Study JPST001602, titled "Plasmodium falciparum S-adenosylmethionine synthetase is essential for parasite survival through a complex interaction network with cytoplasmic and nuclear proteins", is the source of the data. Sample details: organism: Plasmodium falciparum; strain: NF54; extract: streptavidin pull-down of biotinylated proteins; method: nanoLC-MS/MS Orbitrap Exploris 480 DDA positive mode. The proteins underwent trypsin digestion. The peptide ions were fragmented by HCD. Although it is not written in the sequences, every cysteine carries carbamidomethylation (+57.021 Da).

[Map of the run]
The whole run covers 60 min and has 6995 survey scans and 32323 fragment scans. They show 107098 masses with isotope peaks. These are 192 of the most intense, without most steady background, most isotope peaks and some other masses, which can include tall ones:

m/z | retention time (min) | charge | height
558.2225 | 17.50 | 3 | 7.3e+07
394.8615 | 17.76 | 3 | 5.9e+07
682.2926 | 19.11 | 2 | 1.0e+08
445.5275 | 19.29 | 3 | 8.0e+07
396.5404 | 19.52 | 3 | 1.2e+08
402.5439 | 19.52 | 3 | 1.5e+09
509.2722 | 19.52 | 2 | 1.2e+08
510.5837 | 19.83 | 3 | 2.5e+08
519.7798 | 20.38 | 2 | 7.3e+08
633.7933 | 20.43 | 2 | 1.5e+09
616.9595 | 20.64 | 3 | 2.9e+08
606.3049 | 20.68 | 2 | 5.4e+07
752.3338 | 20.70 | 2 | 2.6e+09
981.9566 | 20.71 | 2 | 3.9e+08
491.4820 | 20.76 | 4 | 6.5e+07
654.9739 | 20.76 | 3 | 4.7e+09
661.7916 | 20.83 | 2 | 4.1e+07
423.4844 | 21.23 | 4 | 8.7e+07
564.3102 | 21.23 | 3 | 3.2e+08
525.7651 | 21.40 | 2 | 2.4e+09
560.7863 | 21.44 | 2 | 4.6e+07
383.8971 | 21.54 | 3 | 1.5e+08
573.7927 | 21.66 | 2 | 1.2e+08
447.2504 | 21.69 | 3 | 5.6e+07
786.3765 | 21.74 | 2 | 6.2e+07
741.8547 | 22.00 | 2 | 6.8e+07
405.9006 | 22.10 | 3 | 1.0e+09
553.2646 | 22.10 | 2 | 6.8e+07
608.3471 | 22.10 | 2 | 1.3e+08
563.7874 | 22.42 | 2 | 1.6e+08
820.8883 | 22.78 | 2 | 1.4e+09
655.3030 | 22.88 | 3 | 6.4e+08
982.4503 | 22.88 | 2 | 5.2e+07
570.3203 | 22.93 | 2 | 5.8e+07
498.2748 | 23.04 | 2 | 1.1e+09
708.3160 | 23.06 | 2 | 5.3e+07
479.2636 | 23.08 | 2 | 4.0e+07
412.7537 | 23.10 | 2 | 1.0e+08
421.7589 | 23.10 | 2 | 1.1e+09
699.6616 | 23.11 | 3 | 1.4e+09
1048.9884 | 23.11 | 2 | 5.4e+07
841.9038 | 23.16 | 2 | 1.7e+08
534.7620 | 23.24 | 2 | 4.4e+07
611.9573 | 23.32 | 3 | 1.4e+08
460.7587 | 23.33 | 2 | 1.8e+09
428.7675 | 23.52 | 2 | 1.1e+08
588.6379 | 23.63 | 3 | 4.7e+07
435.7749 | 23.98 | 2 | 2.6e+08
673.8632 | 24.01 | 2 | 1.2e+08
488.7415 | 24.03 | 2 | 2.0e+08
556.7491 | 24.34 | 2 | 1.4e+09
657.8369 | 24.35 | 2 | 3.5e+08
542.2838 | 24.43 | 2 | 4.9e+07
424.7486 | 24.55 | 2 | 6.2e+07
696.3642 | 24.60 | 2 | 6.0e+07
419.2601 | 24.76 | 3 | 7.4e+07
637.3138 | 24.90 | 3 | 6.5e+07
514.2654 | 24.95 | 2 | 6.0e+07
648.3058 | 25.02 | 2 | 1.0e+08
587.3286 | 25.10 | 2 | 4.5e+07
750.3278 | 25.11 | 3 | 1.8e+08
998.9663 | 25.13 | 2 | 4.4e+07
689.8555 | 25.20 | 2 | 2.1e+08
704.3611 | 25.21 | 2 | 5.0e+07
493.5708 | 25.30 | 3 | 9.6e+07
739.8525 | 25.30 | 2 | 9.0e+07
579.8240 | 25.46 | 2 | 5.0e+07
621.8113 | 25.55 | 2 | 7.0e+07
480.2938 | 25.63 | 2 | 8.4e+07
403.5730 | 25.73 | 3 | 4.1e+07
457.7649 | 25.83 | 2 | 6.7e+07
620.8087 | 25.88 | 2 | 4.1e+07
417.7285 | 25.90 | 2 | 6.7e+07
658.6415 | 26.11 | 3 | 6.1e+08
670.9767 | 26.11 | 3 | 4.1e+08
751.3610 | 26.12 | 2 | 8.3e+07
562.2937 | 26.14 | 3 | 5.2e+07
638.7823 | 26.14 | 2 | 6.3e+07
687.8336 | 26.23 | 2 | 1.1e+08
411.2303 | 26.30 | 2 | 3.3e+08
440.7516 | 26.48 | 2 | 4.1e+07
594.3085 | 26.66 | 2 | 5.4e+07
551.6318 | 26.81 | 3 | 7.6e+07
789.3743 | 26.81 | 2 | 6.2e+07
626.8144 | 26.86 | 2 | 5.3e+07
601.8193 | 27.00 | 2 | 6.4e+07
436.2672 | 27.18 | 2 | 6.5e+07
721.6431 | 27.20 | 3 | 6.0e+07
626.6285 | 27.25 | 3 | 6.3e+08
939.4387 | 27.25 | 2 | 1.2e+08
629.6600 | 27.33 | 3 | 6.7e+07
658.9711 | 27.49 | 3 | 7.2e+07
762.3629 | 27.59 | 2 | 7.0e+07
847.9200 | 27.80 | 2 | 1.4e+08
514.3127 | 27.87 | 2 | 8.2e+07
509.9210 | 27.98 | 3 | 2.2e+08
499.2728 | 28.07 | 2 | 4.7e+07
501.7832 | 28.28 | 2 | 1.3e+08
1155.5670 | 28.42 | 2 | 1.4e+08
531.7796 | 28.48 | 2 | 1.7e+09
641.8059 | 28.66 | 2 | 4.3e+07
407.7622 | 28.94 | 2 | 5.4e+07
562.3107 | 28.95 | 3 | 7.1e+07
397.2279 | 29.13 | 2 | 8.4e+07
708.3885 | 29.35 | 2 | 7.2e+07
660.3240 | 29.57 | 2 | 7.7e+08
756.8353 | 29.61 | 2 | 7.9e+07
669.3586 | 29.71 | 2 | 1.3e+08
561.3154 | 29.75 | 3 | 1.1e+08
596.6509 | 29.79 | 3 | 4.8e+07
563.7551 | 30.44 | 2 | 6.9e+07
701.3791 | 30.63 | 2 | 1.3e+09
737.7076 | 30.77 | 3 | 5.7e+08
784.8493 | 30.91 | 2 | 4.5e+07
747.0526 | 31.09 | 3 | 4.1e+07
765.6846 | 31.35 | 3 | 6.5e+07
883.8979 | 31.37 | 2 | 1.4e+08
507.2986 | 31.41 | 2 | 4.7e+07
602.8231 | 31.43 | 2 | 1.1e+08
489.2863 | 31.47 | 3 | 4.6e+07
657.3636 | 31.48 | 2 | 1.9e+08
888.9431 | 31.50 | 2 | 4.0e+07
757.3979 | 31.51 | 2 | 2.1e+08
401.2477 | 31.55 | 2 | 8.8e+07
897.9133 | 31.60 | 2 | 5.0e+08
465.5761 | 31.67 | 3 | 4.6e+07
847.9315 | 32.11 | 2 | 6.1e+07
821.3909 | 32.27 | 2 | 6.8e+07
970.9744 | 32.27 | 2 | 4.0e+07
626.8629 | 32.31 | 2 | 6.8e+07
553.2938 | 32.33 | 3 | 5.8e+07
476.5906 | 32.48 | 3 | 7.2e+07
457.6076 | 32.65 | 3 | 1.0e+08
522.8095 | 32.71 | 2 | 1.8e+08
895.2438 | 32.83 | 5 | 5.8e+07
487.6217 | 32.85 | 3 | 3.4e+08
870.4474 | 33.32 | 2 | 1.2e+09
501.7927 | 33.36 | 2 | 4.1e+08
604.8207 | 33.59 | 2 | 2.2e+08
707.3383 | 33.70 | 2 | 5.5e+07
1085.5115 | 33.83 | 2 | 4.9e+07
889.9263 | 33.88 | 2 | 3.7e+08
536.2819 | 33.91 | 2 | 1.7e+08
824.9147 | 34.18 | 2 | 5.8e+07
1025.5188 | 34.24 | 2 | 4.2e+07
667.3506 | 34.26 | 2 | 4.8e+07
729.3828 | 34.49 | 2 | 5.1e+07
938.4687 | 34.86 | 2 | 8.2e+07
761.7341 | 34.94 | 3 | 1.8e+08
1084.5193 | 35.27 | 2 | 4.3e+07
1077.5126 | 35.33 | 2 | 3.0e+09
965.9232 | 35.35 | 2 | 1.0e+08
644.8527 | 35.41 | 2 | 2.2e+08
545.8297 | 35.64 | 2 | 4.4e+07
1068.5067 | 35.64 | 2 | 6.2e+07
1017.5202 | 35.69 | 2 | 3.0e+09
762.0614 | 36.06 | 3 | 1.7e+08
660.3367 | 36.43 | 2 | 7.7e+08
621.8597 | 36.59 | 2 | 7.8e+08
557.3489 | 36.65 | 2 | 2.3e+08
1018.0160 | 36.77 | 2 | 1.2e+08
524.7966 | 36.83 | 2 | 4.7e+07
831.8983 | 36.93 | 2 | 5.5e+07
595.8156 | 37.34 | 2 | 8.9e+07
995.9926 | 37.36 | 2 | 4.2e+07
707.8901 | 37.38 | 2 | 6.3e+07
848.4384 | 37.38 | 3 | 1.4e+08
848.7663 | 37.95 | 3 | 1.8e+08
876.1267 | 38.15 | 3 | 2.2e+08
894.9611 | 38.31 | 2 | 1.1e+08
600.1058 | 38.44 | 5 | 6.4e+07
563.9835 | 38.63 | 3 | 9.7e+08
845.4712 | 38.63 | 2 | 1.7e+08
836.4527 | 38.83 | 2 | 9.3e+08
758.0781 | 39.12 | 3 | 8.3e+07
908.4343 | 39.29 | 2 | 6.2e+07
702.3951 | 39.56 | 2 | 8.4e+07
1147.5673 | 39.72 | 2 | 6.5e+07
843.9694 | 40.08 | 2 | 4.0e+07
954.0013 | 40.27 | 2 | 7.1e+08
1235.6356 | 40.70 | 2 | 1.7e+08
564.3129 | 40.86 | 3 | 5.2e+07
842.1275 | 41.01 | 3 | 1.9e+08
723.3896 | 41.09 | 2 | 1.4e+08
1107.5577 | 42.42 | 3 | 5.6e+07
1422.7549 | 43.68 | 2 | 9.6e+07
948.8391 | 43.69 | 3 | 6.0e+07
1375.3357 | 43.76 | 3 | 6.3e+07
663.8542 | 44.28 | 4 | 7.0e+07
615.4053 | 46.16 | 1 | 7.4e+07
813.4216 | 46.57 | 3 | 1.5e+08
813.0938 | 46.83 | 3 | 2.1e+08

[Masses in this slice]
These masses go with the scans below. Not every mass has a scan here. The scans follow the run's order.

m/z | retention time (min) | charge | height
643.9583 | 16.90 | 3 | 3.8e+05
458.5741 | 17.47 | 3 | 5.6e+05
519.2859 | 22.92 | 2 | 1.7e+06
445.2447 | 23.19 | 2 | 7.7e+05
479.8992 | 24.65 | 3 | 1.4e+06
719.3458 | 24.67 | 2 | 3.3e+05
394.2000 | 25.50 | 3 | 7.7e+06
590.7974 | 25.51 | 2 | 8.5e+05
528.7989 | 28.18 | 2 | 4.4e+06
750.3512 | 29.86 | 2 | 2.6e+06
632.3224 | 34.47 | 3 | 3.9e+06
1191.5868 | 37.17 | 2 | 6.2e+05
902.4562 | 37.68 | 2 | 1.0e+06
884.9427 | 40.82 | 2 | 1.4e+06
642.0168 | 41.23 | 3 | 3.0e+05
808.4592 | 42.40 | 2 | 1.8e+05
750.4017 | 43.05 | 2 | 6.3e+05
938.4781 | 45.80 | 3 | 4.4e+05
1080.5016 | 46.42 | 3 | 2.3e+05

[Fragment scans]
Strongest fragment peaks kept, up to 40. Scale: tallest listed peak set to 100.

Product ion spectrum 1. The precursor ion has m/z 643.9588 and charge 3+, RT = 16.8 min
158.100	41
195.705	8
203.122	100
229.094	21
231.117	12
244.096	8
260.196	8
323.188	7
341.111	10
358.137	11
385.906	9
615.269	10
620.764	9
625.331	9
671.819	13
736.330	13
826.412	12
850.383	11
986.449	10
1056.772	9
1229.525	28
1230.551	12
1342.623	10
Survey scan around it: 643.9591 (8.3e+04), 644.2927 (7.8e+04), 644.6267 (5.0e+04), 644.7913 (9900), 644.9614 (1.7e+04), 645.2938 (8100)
Peptide call: MVNNEINECSNHNNIK - near certain, 99%
Peak assignments: {"203.122": "a2", "229.094": "internal NN", "231.117": "b2", "260.196": "y2", "358.137": "internal NNE", "615.269": "y10^2", "625.331": "y5", "671.819": "y11^2", "736.330": "y12^2", "826.412": "y7", "850.383": "y14^2", "986.449": "y8", "1229.525": "y10", "1342.623": "y11"}

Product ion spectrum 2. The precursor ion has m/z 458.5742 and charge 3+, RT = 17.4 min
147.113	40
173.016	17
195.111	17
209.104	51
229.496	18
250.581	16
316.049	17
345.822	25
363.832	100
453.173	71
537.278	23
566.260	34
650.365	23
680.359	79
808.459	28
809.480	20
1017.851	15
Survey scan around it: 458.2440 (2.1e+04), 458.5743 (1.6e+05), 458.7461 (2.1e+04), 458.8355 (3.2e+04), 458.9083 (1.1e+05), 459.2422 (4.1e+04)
Peptide call: HAEDIKYEQLK - near certain, 99%
Peak assignments: {"147.113": "y1", "209.104": "b2", "453.173": "b4", "566.260": "b5", "680.359": "y5", "808.459": "y6"}

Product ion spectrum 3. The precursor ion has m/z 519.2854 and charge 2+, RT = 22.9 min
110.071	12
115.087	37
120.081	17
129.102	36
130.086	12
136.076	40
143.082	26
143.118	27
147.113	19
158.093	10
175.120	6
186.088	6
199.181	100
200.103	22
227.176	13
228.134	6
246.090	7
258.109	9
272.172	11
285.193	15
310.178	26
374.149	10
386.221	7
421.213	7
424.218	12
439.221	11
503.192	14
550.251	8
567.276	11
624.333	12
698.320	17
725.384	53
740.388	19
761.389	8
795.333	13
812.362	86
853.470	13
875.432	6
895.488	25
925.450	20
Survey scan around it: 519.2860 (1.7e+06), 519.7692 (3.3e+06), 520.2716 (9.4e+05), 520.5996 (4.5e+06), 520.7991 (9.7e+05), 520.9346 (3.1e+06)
Peptide call: AAGITSLNYK - near certain, 99%
Peak assignments: {"115.087": "a2", "129.102": "y1-H2O", "130.086": "y1-NH3", "136.076": "imm Y", "143.082": "b2", "147.113": "y1", "200.103": "b3", "310.178": "y2", "424.218": "y3", "624.333": "y5", "725.384": "y6", "895.488": "y8"}
Probably co-isolated: LINMQEYK, 2+, precursor 519.77. Ions: b2 227.176, y3 439.221, y4 567.276, y5 698.320, y6 812.362, y7 925.450

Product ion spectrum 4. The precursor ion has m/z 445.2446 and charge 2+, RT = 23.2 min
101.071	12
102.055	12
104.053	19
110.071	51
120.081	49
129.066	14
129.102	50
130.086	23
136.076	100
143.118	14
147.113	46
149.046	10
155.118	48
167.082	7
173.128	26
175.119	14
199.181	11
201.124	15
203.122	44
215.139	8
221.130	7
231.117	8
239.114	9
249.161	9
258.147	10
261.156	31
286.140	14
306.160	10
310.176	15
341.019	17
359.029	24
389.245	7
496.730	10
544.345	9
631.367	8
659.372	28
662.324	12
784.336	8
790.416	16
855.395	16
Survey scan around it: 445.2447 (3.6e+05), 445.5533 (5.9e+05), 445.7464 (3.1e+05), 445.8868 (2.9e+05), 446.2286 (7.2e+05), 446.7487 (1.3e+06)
Peptide call: VMDGLINK - very likely, 90%
Peak assignments: {"104.053": "imm M", "129.102": "y1-H2O", "130.086": "y1-NH3", "147.113": "y1", "203.122": "a2", "231.117": "b2", "261.156": "y2", "286.140": "internal DGL", "544.345": "y5", "659.372": "y6", "790.416": "y7"}

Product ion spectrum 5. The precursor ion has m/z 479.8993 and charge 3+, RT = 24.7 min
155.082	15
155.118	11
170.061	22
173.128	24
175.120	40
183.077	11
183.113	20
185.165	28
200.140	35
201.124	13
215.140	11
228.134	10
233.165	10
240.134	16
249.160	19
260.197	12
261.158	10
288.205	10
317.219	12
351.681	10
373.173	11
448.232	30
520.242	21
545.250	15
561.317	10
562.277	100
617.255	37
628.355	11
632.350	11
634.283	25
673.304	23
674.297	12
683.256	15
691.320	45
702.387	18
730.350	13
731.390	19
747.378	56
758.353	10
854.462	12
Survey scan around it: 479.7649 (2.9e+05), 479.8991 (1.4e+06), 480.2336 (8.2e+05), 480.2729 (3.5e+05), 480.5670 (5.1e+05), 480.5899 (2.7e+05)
Peptide call: KEDFNLENCIR - near certain, 99%
Peak assignments: {"175.120": "y1", "200.140": "internal NL-CO", "228.134": "internal NL", "240.134": "b2-H2O", "288.205": "y2", "373.173": "b3", "448.232": "y3", "520.242": "b4", "545.250": "y4-NH3", "562.277": "y4", "617.255": "b5-NH3", "634.283": "b5", "673.304": "y5-H2O", "674.297": "y5-NH3", "691.320": "y5", "730.350": "b6-NH3", "747.378": "b6"}

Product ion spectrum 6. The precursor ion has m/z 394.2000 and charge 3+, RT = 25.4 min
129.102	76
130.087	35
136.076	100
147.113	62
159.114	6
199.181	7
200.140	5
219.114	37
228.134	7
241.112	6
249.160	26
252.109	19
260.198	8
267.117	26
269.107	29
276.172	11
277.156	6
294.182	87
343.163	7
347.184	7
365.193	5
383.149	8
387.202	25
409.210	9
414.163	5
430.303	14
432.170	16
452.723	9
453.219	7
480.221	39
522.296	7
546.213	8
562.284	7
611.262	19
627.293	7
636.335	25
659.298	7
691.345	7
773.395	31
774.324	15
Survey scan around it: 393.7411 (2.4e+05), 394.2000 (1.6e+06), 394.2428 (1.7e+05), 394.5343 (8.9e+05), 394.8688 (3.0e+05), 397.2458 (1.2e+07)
Peptide call: LYMHNIDFK - near certain, 99%
Peak assignments: {"129.102": "y1-H2O", "130.087": "y1-NH3", "136.076": "imm Y", "147.113": "y1", "200.140": "internal NI-CO", "228.134": "internal NI", "241.112": "internal MH-CO", "249.160": "a2", "252.109": "internal HN", "269.107": "internal MH", "276.172": "y2-H2O", "277.156": "b2", "294.182": "y2", "343.163": "internal NID", "365.193": "internal HNI", "383.149": "internal MHN", "387.202": "y6^2", "409.210": "y3", "432.170": "internal YMH", "452.723": "y7^2", "480.221": "internal HNID", "522.296": "y4", "546.213": "internal YMHN", "636.335": "y5", "659.298": "b5", "773.395": "y6"}

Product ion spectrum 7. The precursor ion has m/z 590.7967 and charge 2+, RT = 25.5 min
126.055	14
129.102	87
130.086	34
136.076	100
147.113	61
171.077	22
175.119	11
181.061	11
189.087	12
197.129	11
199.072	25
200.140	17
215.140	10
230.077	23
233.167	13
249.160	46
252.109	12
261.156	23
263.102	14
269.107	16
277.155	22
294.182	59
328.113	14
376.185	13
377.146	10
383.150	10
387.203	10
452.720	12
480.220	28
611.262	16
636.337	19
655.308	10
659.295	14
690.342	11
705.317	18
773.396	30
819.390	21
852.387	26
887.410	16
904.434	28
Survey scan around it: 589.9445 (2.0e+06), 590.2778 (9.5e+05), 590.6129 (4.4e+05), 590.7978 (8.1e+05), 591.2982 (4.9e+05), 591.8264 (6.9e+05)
Same neutral mass as scan 6, at another charge and at about the same time. Recurring here: that scan's b2, b5, y1, y2, y5, y6, y6^2 and y7^2.
Peptide call: LYMHNIDFK - near certain, 99%
Peak assignments: {"129.102": "y1-H2O", "130.086": "y1-NH3", "136.076": "imm Y", "147.113": "y1", "249.160": "a2", "252.109": "internal HN", "263.102": "internal DF", "269.107": "internal MH", "277.155": "b2", "294.182": "y2", "376.185": "internal IDF", "383.150": "internal MHN", "387.203": "y6^2", "452.720": "y7^2", "480.220": "internal HNID", "636.337": "y5", "659.295": "b5", "773.396": "y6", "887.410": "b7", "904.434": "y7"}

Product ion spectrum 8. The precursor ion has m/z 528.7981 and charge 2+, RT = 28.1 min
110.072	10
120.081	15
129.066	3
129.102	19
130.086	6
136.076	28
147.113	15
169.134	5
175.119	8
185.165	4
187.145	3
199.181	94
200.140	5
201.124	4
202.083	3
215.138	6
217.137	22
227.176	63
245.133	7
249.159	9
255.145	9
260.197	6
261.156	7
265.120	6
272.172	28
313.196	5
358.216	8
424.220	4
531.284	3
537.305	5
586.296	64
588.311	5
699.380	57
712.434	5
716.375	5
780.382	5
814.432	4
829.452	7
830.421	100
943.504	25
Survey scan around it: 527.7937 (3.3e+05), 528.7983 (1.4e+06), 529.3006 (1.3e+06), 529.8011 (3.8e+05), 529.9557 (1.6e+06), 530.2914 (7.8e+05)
Peptide call: ILMLGQEPR - near certain, 99%
Peak assignments: {"175.119": "y1", "199.181": "a2", "217.137": "internal LM-CO", "227.176": "b2", "245.133": "internal LM", "255.145": "y2-NH3", "272.172": "y2", "358.216": "b3", "586.296": "y5", "699.380": "y6", "830.421": "y7", "943.504": "y8"}

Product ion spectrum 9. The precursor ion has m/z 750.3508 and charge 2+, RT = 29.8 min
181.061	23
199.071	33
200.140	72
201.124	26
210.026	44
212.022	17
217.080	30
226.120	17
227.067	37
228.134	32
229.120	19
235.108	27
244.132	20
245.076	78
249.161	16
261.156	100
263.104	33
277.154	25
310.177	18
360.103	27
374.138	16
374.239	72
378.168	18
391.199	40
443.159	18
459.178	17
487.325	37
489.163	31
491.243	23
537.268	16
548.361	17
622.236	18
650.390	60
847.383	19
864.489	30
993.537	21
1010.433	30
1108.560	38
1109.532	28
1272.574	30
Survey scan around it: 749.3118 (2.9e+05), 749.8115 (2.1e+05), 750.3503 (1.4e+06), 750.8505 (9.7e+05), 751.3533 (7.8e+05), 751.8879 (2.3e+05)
Peptide call: EDFDEDVYIINK - near certain, 99%
Peak assignments: {"200.140": "internal IN-CO", "217.080": "a2", "227.067": "b2-H2O", "228.134": "internal IN", "235.108": "internal DF-CO", "244.132": "y2-NH3", "245.076": "b2", "249.161": "internal YI-CO", "261.156": "y2", "263.104": "internal DF", "277.154": "internal YI", "360.103": "internal DED", "374.138": "b3-H2O", "374.239": "y3", "378.168": "internal DVY", "487.325": "y4", "489.163": "b4-H2O", "650.390": "y5", "864.489": "y7", "993.537": "y8", "1108.560": "y9"}

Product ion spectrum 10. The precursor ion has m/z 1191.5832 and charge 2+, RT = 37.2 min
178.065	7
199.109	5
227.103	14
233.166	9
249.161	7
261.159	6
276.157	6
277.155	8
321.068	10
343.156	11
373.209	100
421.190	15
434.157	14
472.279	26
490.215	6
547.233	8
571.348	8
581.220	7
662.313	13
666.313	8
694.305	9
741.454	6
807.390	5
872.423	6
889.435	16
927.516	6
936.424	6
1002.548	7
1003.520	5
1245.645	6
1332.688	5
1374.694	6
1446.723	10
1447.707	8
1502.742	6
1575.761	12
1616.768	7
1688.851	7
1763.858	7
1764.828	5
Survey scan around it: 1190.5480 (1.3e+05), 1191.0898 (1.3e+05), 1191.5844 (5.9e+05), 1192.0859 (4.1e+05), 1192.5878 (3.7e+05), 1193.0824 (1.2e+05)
Peptide call: FLCCLLENYQNGEGIVVPEK - near certain, 99%
Peak assignments: {"199.109": "internal PE-CO", "227.103": "internal PE", "233.166": "a2", "261.159": "b2", "276.157": "y2", "321.068": "internal CC", "373.209": "y3", "421.190": "b3", "472.279": "y4", "547.233": "internal LCCL", "571.348": "y5", "581.220": "b4", "666.313": "a5", "694.305": "b5", "741.454": "y7", "807.390": "b6", "927.516": "y9", "936.424": "b7", "1332.688": "y12", "1446.723": "y13", "1575.761": "y14", "1688.851": "y15"}

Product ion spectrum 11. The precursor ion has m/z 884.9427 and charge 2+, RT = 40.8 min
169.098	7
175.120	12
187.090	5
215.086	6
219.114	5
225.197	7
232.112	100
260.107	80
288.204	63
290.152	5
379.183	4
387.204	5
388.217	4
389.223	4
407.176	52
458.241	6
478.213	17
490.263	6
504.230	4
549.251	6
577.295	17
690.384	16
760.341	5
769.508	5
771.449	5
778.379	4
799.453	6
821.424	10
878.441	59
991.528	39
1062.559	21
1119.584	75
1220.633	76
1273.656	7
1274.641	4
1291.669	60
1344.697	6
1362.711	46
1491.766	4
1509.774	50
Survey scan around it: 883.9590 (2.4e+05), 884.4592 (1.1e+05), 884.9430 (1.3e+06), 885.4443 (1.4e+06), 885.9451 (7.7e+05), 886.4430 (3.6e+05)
Peptide call: CVFAATGALGMLSSDLR - near certain, 99%
Peak assignments: {"175.120": "y1", "219.114": "internal FA", "232.112": "a2", "260.107": "b2", "288.204": "y2", "290.152": "internal FAA", "379.183": "a3", "407.176": "b3", "478.213": "b4", "490.263": "y4", "549.251": "b5", "577.295": "y5", "690.384": "y6", "760.341": "b8-H2O", "821.424": "y7", "878.441": "y8", "991.528": "y9", "1062.559": "y10", "1119.584": "y11", "1220.633": "y12", "1273.656": "y13-H2O", "1274.641": "y13-NH3", "1291.669": "y13", "1344.697": "y14-H2O", "1362.711": "y14", "1491.766": "y15-H2O", "1509.774": "y15"}

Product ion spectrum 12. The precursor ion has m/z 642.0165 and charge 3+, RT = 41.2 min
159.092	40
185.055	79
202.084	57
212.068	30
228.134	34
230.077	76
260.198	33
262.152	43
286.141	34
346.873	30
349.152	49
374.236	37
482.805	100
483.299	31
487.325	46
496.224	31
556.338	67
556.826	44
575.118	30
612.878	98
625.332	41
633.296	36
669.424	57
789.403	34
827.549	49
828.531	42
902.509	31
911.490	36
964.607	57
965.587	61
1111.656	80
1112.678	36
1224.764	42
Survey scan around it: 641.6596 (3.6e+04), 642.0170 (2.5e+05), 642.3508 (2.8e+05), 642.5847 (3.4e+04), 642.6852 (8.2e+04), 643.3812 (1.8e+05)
Peptide call: DNNNEIIFHNLLLNLK - near certain, 99%
Peak assignments: {"202.084": "a2", "212.068": "b2-H2O", "228.134": "internal NL", "230.077": "b2", "260.198": "y2", "374.236": "y3", "482.805": "y8^2", "487.325": "y4", "556.338": "y9^2", "612.878": "y10^2", "669.424": "y11^2", "827.549": "y7", "964.607": "y8", "1111.656": "y9", "1224.764": "y10"}

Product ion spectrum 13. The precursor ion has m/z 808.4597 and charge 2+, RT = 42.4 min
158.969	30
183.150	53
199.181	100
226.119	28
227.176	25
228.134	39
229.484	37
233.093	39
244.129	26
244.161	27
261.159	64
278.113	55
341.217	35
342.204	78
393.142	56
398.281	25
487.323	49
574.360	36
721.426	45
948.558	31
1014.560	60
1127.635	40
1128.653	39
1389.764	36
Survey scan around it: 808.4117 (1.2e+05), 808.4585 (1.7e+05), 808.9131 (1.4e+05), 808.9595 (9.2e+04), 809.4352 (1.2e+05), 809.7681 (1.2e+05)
Peptide call: LLDFLENGNINLLK - very likely, 90%
Peak assignments: {"199.181": "a2", "227.176": "b2", "341.217": "internal INL", "342.204": "b3", "487.323": "y4", "1014.560": "y9", "1127.635": "y10", "1389.764": "y12"}
Probably co-isolated: YNDFQNIFSLINK, 2+, precursor 808.41. Ions: y2 261.159, b2 278.113, b3 393.142, y5 574.360, y6 721.426, y8 948.558

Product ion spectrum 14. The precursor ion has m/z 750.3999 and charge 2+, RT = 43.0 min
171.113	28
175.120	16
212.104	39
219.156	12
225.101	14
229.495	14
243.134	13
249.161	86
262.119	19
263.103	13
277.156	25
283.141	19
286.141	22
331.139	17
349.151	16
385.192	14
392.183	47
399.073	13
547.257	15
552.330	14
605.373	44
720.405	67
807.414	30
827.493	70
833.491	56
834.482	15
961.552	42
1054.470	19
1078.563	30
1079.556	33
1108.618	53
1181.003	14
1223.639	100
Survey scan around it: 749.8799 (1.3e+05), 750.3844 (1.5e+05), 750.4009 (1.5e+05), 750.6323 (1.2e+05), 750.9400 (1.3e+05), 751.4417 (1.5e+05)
Peptide call: LYDFQIDVLAFR - near certain, 99%
Peak assignments: {"175.120": "y1", "249.161": "a2", "263.103": "internal DF", "277.156": "b2", "392.183": "b3", "605.373": "y5", "720.405": "y6", "833.491": "y7", "961.552": "y8", "1108.618": "y9", "1223.639": "y10"}

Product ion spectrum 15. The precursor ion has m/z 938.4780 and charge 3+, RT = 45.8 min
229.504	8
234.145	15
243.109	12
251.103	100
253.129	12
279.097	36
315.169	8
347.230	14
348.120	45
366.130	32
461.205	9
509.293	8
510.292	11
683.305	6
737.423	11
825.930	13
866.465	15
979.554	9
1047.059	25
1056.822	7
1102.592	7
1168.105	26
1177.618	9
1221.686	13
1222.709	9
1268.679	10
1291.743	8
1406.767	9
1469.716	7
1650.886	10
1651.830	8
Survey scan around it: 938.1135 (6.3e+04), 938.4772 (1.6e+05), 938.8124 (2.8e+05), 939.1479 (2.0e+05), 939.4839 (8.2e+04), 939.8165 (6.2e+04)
Peptide call: DYSINQSELIEDGKELIENIYLSK - near certain, 99%
Peak assignments: {"234.145": "y2", "243.109": "internal NQ", "251.103": "a2", "279.097": "b2", "315.169": "internal SIN", "347.230": "y3", "348.120": "b3-H2O", "366.130": "b3", "461.205": "b4-H2O", "510.292": "y4", "737.423": "y6", "825.930": "y14^2", "866.465": "y7", "979.554": "y8", "1047.059": "y18^2", "1102.592": "y19-NH3^2", "1168.105": "y20^2", "1221.686": "y10", "1650.886": "y14"}

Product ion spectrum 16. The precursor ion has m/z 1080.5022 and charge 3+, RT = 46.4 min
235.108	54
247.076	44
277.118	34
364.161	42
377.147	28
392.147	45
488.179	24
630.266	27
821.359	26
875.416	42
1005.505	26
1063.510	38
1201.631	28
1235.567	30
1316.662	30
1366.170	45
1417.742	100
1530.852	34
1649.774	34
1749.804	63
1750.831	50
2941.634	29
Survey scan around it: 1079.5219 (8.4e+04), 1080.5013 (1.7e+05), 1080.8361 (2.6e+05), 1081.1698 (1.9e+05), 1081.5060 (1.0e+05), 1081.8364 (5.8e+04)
Peptide call: FSFEDFDLDNFITNSMDLDNKDENIIK - toss-up, 60%
Peak assignments: {"235.108": "b2", "364.161": "b3-H2O", "377.147": "internal DNF", "875.416": "y15^2", "1005.505": "y17^2", "1201.631": "y10", "1316.662": "y11", "1749.804": "y15"}

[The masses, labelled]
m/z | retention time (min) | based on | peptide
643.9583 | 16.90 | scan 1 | MVNNEINECSNHNNIK
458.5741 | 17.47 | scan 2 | HAEDIKYEQLK
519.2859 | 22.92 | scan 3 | AAGITSLNYK
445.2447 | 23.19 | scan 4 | VMDGLINK
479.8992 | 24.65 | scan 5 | KEDFNLENCIR
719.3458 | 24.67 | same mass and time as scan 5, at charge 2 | KEDFNLENCIR
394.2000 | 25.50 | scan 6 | LYMHNIDFK
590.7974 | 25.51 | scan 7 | LYMHNIDFK
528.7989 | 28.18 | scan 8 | ILMLGQEPR
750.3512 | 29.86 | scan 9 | EDFDEDVYIINK
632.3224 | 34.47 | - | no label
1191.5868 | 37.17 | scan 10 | FLCCLLENYQNGEGIVVPEK
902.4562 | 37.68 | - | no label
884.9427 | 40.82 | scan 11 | CVFAATGALGMLSSDLR
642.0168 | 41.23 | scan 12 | DNNNEIIFHNLLLNLK
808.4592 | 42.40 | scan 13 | LLDFLENGNINLLK
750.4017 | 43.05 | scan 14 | LYDFQIDVLAFR
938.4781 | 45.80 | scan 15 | DYSINQSELIEDGKELIENIYLSK
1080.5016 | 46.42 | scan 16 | FSFEDFDLDNFITNSMDLDNKDENIIK (uncertain)